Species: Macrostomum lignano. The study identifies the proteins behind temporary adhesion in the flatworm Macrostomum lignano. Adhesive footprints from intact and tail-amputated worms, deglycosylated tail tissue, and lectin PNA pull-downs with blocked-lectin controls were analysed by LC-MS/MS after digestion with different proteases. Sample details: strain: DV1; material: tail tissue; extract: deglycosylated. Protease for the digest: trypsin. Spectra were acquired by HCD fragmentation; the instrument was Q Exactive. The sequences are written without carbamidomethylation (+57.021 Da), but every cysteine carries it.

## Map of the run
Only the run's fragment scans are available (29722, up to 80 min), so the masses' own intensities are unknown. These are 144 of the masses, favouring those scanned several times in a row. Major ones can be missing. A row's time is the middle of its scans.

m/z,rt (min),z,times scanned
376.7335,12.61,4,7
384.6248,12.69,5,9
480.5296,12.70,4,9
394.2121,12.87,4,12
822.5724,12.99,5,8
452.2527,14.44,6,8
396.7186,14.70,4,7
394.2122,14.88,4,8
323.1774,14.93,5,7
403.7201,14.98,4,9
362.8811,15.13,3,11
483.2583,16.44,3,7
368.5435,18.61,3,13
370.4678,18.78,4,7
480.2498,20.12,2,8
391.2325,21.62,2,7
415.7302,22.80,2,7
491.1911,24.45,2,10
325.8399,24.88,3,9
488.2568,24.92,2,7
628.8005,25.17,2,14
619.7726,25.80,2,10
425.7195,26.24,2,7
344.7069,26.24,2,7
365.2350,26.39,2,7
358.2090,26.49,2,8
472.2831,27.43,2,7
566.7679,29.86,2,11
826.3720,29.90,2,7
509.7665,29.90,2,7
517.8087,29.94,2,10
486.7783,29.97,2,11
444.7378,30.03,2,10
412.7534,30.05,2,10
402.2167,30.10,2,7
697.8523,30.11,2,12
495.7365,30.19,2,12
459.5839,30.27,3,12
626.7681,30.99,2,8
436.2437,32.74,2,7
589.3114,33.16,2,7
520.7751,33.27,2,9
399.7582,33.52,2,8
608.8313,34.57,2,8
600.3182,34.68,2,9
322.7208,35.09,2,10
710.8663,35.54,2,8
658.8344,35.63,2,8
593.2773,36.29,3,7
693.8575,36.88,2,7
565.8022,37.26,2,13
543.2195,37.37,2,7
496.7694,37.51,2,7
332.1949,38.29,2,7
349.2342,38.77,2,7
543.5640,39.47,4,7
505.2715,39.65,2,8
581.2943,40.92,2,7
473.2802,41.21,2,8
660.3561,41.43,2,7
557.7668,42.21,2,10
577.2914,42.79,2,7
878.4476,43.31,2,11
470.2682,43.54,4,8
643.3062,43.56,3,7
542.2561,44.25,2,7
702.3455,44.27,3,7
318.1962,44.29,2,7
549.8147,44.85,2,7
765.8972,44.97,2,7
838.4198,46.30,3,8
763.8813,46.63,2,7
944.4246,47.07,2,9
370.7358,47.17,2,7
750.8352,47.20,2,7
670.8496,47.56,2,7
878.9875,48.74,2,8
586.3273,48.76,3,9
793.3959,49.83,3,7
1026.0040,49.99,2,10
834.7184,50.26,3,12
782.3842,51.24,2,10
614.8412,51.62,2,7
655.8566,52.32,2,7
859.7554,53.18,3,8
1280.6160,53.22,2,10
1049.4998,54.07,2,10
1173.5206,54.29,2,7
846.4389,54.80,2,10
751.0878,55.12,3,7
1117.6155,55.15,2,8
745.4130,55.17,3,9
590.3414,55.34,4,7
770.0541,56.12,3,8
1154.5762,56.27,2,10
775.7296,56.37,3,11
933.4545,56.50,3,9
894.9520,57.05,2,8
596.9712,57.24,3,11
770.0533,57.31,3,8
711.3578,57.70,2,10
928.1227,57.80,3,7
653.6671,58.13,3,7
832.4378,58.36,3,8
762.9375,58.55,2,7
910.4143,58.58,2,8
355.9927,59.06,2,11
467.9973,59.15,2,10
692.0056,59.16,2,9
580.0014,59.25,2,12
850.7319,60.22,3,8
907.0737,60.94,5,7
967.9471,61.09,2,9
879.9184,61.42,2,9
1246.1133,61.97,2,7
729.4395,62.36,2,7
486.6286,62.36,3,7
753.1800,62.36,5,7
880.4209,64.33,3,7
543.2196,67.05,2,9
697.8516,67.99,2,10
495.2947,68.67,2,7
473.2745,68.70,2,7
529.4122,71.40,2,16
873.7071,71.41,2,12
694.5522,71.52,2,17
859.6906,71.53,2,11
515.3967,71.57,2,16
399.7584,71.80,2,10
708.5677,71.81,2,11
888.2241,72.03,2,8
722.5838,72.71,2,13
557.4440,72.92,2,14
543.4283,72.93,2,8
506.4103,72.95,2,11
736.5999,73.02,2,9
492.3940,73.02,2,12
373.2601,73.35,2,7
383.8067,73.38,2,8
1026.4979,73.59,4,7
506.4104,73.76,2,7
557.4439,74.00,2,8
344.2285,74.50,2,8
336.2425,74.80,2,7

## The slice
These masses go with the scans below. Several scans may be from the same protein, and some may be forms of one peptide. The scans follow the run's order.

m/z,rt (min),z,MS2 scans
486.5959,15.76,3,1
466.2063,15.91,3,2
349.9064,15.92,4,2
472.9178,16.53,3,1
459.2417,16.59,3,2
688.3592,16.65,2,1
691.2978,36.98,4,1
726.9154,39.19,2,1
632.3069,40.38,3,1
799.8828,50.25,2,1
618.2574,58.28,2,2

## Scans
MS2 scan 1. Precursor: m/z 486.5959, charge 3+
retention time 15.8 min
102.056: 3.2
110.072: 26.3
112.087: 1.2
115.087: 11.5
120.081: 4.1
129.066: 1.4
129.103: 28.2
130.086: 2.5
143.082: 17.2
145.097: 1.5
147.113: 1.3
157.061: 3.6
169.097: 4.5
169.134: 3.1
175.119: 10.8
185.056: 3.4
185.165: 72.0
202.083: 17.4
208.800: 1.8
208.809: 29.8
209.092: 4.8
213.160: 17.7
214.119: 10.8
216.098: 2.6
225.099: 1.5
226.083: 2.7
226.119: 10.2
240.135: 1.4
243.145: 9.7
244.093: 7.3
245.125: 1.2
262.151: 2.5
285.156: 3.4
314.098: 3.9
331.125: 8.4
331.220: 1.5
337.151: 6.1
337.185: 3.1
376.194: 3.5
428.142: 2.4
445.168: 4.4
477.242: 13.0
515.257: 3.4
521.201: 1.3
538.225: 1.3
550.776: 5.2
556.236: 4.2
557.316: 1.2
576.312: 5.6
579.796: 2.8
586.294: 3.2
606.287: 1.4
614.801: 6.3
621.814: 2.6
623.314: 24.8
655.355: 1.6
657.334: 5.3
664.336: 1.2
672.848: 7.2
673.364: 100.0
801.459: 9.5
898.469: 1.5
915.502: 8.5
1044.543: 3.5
Interpretation: IVSNENKPVTNSR
Certainty: very high, 99%
Protein: YTH domain-containing protein (BOX15_Mlig016266g1, A0A267F9M7)
Peak assignments: 102.056 = imm. E; 112.087 = imm. R-NH3; 175.119 = y1; 185.165 = a2; 202.083 = int(SN); 213.160 = b2; 216.098 = int(TN); 226.083 = int(NE-H2O); 243.145 = int(NK); 244.093 = int(NE); 245.125 = y2-NH3; 262.151 = y2; 331.125 = int(SNE); 337.185 = y6²⁺; 376.194 = y3; 445.168 = int(SNEN); 477.242 = y4; 576.312 = y5; 579.796 = y10²⁺; 614.801 = y11-NH3²⁺; 623.314 = y11²⁺; 655.355 = y6-H2O; 664.336 = y12-NH3²⁺; 672.848 = y12²⁺; 673.364 = y6; 801.459 = y7; 898.469 = y8-NH3; 915.502 = y8; 1044.543 = y9

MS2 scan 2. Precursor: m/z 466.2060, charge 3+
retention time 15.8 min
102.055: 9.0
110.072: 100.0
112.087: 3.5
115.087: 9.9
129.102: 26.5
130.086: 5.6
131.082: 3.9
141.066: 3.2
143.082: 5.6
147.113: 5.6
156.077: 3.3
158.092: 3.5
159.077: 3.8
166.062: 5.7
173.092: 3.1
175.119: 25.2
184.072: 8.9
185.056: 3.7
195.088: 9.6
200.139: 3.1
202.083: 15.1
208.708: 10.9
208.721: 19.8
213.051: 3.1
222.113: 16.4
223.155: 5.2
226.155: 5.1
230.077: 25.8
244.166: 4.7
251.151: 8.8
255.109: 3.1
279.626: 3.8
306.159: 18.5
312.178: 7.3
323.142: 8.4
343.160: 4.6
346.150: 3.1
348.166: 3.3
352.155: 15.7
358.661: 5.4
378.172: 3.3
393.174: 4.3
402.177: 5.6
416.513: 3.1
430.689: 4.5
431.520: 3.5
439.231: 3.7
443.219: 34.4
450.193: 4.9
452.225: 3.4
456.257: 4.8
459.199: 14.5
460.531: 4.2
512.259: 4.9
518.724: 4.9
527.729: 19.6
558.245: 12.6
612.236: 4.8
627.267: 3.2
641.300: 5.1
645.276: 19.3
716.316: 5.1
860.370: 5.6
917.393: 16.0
Interpretation: NDLHGGSASDHMR
Certainty: very high, 99%
Protein: Vitellogenin domain-containing protein (BOX15_Mlig024341g3, A0A267GF58)
Peak assignments: 110.072 = imm. H; 112.087 = imm. R-NH3; 131.082 = int(SA-CO); 141.066 = int(SA-H2O); 158.092 = y1-NH3; 159.077 = int(SA); 175.119 = y1; 195.088 = int(HG); 202.083 = a2; 213.051 = b2-NH3; 222.113 = y3²⁺; 223.155 = int(LH-CO); 230.077 = b2; 251.151 = int(LH); 279.626 = y4²⁺; 306.159 = y2; 323.142 = y5²⁺; 343.160 = b3; 352.155 = y10³⁺; 358.661 = y6²⁺; 393.174 = y7-H2O²⁺; 402.177 = y7²⁺; 430.689 = y8²⁺; 443.219 = y3; 450.193 = y9-H2O²⁺; 459.199 = y9²⁺; 460.531 = prec-NH3³⁺; 518.724 = y10-H2O²⁺; 527.729 = y10²⁺; 558.245 = y4; 627.267 = y5-H2O; 645.276 = y5; 716.316 = y6; 860.370 = y8; 917.393 = y9

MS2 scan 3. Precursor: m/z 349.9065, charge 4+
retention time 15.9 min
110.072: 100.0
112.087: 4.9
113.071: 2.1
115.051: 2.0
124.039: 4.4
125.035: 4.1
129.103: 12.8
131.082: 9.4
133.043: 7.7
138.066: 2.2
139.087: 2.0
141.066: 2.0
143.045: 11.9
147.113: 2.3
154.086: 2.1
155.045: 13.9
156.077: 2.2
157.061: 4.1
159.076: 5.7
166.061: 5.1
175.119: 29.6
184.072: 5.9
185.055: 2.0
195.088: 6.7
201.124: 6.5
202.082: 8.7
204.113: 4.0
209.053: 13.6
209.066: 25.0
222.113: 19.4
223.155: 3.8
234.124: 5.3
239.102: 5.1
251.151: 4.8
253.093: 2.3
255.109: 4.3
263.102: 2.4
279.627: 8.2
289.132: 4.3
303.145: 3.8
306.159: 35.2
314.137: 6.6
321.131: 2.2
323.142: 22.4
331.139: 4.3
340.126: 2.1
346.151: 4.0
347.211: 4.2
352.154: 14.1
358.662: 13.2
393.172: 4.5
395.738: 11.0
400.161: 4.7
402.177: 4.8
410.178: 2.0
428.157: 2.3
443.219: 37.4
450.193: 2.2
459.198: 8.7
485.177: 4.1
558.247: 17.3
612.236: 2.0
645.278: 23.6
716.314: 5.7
Same neutral mass as scan 2, in a different charge state and at about the same time. Recurring here: scan 2's y4²⁺, y5, y5²⁺, y6, y6²⁺, y7²⁺, y9²⁺ and y10³⁺.
Interpretation: NDLHGGSASDHMR
Certainty: very high, 99%
Protein: Vitellogenin domain-containing protein (BOX15_Mlig024341g3, A0A267GF58)
Peak assignments: 110.072 = imm. H; 112.087 = imm. R-NH3; 115.051 = int(GG); 131.082 = int(SA-CO); 141.066 = int(SA-H2O); 159.076 = int(SA); 175.119 = y1; 195.088 = int(HG); 202.082 = a2; 222.113 = y3²⁺; 223.155 = int(LH-CO); 251.151 = int(LH); 253.093 = int(DH); 279.627 = y4²⁺; 289.132 = y2-NH3; 306.159 = y2; 314.137 = y5-H2O²⁺; 323.142 = y5²⁺; 340.126 = int(SDH); 352.154 = y10³⁺; 358.662 = y6²⁺; 393.172 = y7-H2O²⁺; 402.177 = y7²⁺; 443.219 = y3; 450.193 = y9-H2O²⁺; 459.198 = y9²⁺; 558.247 = y4; 645.278 = y5; 716.314 = y6

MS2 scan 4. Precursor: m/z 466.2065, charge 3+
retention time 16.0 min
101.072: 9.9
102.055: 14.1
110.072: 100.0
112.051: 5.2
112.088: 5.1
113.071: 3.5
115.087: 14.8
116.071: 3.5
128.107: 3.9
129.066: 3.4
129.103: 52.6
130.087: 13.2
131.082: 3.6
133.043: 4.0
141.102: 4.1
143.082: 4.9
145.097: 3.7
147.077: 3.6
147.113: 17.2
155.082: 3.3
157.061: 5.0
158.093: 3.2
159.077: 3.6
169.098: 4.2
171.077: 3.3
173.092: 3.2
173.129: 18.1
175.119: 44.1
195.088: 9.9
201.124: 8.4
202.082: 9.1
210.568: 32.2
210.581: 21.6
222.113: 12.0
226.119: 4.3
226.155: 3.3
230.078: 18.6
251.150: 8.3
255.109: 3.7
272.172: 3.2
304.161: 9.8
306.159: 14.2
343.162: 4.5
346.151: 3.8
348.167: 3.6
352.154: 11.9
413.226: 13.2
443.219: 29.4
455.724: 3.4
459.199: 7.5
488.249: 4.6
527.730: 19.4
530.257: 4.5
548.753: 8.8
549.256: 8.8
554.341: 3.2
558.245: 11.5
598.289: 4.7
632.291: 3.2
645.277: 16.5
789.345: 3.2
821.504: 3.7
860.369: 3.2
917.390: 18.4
The same neutral mass as scan 3, in a different charge state and at about the same time. The peaks in common include that scan's y1, y2, y3, y3²⁺, y4, y5, y9²⁺ and y10³⁺.
Interpretation: NDLHGGSASDHMR
Certainty: very high, 99%
Protein: Vitellogenin domain-containing protein (BOX15_Mlig024341g3, A0A267GF58)
Peak assignments: 110.072 = imm. H; 112.088 = imm. R-NH3; 131.082 = int(SA-CO); 158.093 = y1-NH3; 159.077 = int(SA); 175.119 = y1; 195.088 = int(HG); 202.082 = a2; 222.113 = y3²⁺; 230.078 = b2; 251.150 = int(LH); 306.159 = y2; 343.162 = b3; 352.154 = y10³⁺; 443.219 = y3; 459.199 = y9²⁺; 527.730 = y10²⁺; 558.245 = y4; 645.277 = y5; 860.369 = y8; 917.390 = y9

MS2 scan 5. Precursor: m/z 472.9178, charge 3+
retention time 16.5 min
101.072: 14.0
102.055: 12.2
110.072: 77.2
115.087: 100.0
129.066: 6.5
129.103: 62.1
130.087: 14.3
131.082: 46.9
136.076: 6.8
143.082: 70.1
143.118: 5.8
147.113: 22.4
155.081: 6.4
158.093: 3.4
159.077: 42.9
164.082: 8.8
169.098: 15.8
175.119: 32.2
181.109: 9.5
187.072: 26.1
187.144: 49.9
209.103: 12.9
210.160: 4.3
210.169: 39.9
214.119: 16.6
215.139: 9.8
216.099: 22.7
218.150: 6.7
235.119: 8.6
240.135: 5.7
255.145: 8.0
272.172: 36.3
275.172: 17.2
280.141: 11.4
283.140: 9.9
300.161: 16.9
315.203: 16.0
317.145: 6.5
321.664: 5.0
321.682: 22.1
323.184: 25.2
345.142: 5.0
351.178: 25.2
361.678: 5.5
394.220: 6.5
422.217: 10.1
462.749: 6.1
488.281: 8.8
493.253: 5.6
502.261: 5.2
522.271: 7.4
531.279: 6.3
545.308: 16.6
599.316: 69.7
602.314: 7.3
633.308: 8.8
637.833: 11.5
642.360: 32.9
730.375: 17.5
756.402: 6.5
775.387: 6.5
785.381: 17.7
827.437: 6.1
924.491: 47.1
Interpretation: AAAAAHPANPGGGVGAK
Certainty: very high, 99%
Protein: SH3 domain-containing protein (BOX15_Mlig012381g2, A0A267GC76)
Peak assignments: 110.072 = imm. H; 115.087 = a2; 129.103 = y1-H2O; 130.087 = y1-NH3; 143.082 = b2; 147.113 = y1; 214.119 = b3; 218.150 = y2; 275.172 = y3; 280.141 = int(AAH); 283.140 = int(PAN); 321.682 = y8²⁺; 351.178 = int(AAAH); 462.749 = y11²⁺; 488.281 = y6; 493.253 = b6; 531.279 = y12²⁺; 545.308 = y7; 602.314 = y14²⁺; 637.833 = y15²⁺; 642.360 = y8; 756.402 = y9; 775.387 = b9; 827.437 = y10; 924.491 = y11
Probably mixed in: SAGEPTEPR/2 at m/z 472.23, with 159.077 = b2; 175.119 = y1; 216.099 = b3; 272.172 = y2; 345.142 = b4; 502.261 = y4; 599.316 = y5; 785.381 = y7

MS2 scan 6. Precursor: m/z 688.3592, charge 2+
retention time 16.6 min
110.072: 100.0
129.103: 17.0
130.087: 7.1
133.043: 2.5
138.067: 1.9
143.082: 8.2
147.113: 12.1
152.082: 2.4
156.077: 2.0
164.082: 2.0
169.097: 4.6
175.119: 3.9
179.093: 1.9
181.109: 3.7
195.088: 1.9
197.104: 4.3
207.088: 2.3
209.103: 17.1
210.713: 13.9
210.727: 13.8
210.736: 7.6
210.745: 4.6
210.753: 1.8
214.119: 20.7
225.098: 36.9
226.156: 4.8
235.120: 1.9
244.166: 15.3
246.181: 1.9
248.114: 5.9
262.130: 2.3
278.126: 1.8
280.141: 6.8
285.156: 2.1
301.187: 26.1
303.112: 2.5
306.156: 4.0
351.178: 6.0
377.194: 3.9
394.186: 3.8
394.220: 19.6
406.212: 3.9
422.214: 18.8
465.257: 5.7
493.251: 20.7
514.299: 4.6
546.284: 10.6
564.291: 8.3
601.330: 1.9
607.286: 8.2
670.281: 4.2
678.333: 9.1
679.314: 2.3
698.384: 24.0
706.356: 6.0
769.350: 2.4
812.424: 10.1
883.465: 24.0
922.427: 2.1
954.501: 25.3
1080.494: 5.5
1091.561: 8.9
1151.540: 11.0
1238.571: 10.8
Interpretation: AAAAHAANPSGGVGPK
Certainty: very high, 99%
Protein: a variant or close relative of SH3 domain-containing protein (BOX15_Mlig012381g2, A0A267GC76)
Peak assignments: 110.072 = imm. H; 129.103 = y1-H2O; 130.087 = y1-NH3; 143.082 = b2; 147.113 = y1; 181.109 = int(AH-CO); 209.103 = int(AH); 214.119 = b3; 226.156 = y2-H2O; 244.166 = y2; 280.141 = int(AAH); 285.156 = b4; 301.187 = y3; 351.178 = int(AAAH); 394.186 = int(HAAN); 394.220 = a5; 422.214 = b5; 465.257 = a6; 493.251 = b6; 514.299 = y6; 546.284 = y12²⁺; 564.291 = b7; 601.330 = y7; 678.333 = b8; 698.384 = y8; 812.424 = y9; 883.465 = y10; 954.501 = y11; 1091.561 = y12

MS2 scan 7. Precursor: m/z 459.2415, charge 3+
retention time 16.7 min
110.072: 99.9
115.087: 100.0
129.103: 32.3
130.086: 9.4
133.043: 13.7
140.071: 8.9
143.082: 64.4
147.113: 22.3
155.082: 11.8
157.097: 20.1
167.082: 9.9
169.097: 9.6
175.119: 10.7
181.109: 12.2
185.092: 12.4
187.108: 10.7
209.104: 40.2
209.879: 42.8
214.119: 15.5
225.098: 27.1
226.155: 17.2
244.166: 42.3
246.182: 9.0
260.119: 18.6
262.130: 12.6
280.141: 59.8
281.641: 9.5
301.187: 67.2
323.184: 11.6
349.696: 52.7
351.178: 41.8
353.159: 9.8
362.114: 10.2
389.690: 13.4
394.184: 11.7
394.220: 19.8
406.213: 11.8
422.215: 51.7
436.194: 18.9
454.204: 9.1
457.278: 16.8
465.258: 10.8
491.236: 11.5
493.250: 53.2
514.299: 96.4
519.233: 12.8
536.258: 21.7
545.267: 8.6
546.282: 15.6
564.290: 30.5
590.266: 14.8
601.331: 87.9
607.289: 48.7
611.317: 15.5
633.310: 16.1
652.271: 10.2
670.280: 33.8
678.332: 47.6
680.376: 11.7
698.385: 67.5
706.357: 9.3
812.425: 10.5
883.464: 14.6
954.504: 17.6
The same neutral mass as scan 6, in a different charge state and at about the same time. The peaks in common include that scan's y3, y6, y7, y8, y9, y10, y11 and y12²⁺.
Interpretation: AAAAHAANPSGGVGPK
Certainty: very high, 99%
Protein: a variant or close relative of SH3 domain-containing protein (BOX15_Mlig012381g2, A0A267GC76)
Peak assignments: 110.072 = imm. H; 115.087 = a2; 129.103 = y1-H2O; 130.086 = y1-NH3; 143.082 = b2; 147.113 = y1; 155.082 = int(GP); 157.097 = int(GV); 167.082 = int(PS-H2O); 181.109 = int(AH-CO); 185.092 = int(PS); 209.104 = int(AH); 214.119 = b3; 226.155 = y2-H2O; 244.166 = y2; 280.141 = int(AAH); 301.187 = y3; 349.696 = y8²⁺; 351.178 = int(AAAH); 394.184 = int(HAAN); 394.220 = a5; 422.215 = b5; 457.278 = y5; 465.258 = a6; 493.250 = b6; 514.299 = y6; 546.282 = y12²⁺; 564.290 = b7; 601.331 = y7; 678.332 = b8; 680.376 = y8-H2O; 698.385 = y8; 812.425 = y9; 883.464 = y10; 954.504 = y11

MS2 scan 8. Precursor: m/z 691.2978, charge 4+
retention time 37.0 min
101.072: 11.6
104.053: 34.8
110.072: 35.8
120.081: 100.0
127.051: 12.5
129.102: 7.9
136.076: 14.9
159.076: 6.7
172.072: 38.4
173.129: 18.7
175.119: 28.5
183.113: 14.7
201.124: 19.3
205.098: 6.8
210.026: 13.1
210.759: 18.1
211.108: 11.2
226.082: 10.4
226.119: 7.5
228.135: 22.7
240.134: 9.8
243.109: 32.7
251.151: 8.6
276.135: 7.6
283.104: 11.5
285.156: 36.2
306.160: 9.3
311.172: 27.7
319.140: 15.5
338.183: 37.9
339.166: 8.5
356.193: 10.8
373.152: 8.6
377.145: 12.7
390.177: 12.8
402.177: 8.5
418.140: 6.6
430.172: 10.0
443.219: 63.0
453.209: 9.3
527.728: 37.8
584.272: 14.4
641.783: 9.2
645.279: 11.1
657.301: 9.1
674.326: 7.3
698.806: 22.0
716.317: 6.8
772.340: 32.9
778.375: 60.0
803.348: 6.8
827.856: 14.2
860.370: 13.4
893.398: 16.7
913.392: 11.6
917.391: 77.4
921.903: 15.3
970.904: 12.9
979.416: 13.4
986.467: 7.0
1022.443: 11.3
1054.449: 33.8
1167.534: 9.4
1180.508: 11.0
Against scan 4, this peptide measures about 1365.56 Da heavier. The peaks in common include that scan's y1, y2, y3, y5, y8, y9 and y10²⁺.
Interpretation: INGAFGNMDGNQFNDLHGGSASDHMR
Certainty: high, 90%
Protein: Vitellogenin domain-containing protein (BOX15_Mlig024341g3, A0A267GF58)
Peak assignments: 101.072 = imm. Q; 104.053 = imm. M; 110.072 = imm. H; 120.081 = imm. F; 159.076 = int(SA); 172.072 = int(NG); 175.119 = y1; 205.098 = int(FG); 211.108 = b2-NH3; 228.135 = b2; 243.109 = int(NQ); 251.151 = int(LH); 276.135 = int(QF); 285.156 = b3; 306.160 = y2; 319.140 = int(FGN); 338.183 = b4-H2O; 339.166 = b4-NH3; 356.193 = b4; 377.145 = int(FND); 390.177 = int(NQF); 402.177 = y7²⁺; 418.140 = int(GNMD); 443.219 = y3; 527.728 = y10²⁺; 584.272 = y11²⁺; 641.783 = y12²⁺; 645.279 = y5; 657.301 = b7-NH3; 674.326 = b7; 698.806 = y13²⁺; 716.317 = y6; 772.340 = y14²⁺; 803.348 = y7; 827.856 = y15-NH3²⁺; 860.370 = y8; 893.398 = y16²⁺; 913.392 = y17-NH3²⁺; 917.391 = y9; 921.903 = y17²⁺; 970.904 = y18-NH3²⁺; 979.416 = y18²⁺; 1054.449 = y10; 1167.534 = y11

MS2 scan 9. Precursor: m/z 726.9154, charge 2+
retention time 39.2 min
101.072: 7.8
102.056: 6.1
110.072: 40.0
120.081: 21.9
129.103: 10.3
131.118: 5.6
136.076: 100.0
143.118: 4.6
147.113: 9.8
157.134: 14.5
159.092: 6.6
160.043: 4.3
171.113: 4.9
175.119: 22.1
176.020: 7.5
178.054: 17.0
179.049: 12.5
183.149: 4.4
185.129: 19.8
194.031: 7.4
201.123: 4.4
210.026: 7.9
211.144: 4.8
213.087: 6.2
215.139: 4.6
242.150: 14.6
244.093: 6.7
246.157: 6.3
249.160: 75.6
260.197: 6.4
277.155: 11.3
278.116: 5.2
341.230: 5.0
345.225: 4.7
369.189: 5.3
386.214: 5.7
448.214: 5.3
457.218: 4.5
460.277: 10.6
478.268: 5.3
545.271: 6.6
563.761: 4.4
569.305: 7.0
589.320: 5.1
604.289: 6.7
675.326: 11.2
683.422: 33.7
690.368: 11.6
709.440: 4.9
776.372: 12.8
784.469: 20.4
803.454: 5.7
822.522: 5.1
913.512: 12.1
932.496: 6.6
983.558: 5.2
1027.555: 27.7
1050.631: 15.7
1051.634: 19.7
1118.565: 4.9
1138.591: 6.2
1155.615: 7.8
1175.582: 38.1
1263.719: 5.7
Interpretation: LALQNETPLQVAR
Certainty: very high, 99%
Protein: 26S proteasome regulatory subunit 7 (A0A1I8IKB6)
Peak assignments: 101.072 = imm. Q; 102.056 = imm. E; 157.134 = a2; 175.119 = y1; 185.129 = b2; 246.157 = y2; 345.225 = y3; 569.305 = y10-H2O²⁺; 683.422 = y6; 784.469 = y7; 913.512 = y8; 1027.555 = y9; 1138.591 = y10-NH3; 1155.615 = y10

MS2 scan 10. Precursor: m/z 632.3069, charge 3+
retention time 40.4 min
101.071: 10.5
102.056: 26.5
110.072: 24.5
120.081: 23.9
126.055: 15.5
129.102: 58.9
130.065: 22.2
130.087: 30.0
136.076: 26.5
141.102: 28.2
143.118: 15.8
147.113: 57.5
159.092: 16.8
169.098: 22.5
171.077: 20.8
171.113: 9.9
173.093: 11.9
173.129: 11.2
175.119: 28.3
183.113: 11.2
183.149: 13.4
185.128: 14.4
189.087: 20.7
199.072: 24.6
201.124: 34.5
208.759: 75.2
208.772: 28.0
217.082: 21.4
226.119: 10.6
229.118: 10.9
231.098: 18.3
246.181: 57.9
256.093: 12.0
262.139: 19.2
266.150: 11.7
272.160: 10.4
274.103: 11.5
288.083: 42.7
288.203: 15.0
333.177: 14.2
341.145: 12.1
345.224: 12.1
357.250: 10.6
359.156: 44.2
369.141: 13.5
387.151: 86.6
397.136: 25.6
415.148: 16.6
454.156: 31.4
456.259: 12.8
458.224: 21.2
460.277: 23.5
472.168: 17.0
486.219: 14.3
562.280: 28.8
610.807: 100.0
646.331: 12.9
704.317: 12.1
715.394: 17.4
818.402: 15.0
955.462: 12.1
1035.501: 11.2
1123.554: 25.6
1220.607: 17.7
Interpretation: ESDTGLAPPAHWDLAADK as its M+1 isotope
Certainty: very high, 99%
Protein: 26S proteasome regulatory subunit 7 (A0A1I8IKB6)
Peak assignments: 102.056 = a1; 110.072 = imm. H; 129.102 = y1-H2O; 130.087 = y1-NH3; 147.113 = y1; 159.092 = imm. W; 189.087 = a2; 199.072 = b2-H2O; 217.082 = b2; 256.093 = int(DTG-H2O); 262.139 = y2; 266.150 = int(APP); 272.160 = int(TGL); 274.103 = int(DTG); 333.177 = y3; 415.148 = b4-H2O; 472.168 = b5-H2O; 562.280 = y10²⁺; 610.807 = y11²⁺; 646.331 = y12²⁺; 704.317 = int(PPAHWD); 818.402 = y7; 955.462 = y8; 1123.554 = y10; 1220.607 = y11

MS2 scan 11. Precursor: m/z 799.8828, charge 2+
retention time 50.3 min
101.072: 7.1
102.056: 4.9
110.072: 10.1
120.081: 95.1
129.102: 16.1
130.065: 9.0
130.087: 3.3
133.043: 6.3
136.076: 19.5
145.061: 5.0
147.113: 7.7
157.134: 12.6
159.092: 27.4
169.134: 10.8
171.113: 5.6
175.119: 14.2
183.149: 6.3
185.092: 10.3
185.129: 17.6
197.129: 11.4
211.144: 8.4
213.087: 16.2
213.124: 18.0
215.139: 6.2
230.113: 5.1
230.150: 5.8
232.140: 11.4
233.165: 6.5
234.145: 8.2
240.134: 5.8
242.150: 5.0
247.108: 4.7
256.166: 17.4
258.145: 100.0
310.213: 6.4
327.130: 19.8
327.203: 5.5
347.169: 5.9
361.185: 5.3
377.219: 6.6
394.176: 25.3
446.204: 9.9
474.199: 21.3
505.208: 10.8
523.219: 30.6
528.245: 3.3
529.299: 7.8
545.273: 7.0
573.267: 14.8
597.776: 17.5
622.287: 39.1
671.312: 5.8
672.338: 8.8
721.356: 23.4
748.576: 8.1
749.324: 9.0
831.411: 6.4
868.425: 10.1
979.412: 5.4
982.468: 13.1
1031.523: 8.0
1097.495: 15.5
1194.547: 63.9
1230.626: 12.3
Interpretation: SGLFPDNFVVECSK
Certainty: very high, 99%
Protein: SH3 domain-containing protein (BOX15_Mlig012381g2, A0A267GC76)
Peak assignments: 102.056 = imm. E; 120.081 = imm. F; 129.102 = y1-H2O; 130.087 = y1-NH3; 133.043 = imm. C(cam); 145.061 = b2; 147.113 = y1; 171.113 = int(GL); 185.092 = int(PD-CO); 213.087 = int(PD); 230.150 = a3; 234.145 = y2; 240.134 = b3-H2O; 258.145 = b3; 327.130 = int(PDN); 361.185 = int(NFV); 394.176 = y3; 474.199 = int(FPDN); 505.208 = y4-H2O; 523.219 = y4; 573.267 = int(PDNFV); 597.776 = y10²⁺; 622.287 = y5; 671.312 = y11²⁺; 672.338 = int(PDNFVV); 721.356 = y6; 868.425 = y7; 982.468 = y8; 1097.495 = y9; 1194.547 = y10

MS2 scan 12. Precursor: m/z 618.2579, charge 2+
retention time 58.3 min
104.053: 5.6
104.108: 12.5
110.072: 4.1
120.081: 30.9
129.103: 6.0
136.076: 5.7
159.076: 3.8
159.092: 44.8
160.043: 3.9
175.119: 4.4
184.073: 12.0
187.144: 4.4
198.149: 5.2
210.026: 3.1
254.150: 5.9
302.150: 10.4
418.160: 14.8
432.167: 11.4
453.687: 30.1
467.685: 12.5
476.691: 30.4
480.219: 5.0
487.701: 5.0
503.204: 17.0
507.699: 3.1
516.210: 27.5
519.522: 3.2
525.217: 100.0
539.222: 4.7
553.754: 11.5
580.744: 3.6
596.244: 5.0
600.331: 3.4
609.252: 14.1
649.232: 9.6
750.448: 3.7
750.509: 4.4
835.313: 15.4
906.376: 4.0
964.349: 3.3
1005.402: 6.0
Interpretation: not identified

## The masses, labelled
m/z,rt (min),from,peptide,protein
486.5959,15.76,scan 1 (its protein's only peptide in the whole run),IVSNENKPVTNSR,YTH domain-containing protein (A0A267F9M7) (rests on one peptide)
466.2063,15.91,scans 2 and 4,NDLHGGSASDHMR,Vitellogenin domain-containing protein (A0A267GF58)
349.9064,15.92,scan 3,NDLHGGSASDHMR,Vitellogenin domain-containing protein (A0A267GF58)
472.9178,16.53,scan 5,AAAAAHPANPGGGVGAK,SH3 domain-containing protein (A0A267GC76)
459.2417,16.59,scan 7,AAAAHAANPSGGVGPK,a variant or close relative of SH3 domain-containing protein (A0A267GC76)
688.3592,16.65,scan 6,AAAAHAANPSGGVGPK,a variant or close relative of SH3 domain-containing protein (A0A267GC76)
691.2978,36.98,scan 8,INGAFGNMDGNQFNDLHGGSASDHMR,Vitellogenin domain-containing protein (A0A267GF58)
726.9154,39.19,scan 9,LALQNETPLQVAR,26S proteasome regulatory subunit 7 (A0A1I8IKB6)
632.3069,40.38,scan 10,ESDTGLAPPAHWDLAADK as its M+1 isotope,26S proteasome regulatory subunit 7 (A0A1I8IKB6)
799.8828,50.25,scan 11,SGLFPDNFVVECSK,SH3 domain-containing protein (A0A267GC76)
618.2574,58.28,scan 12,unknown,-

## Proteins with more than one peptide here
- Scans 2, 3, 4 and 8: 2 peptides of Vitellogenin domain-containing protein (BOX15_Mlig024341g3, A0A267GF58). These scans cover residues 3623-3648 of its 3662 residues.
- Scans 5, 6, 7 and 11: 3 peptides of SH3 domain-containing protein (BOX15_Mlig012381g2, A0A267GC76) or of its close relatives.
- Scans 9 and 10: 2 peptides of 26S proteasome regulatory subunit 7 (A0A1I8IKB6). These scans cover residues 68-98 of its 531 residues.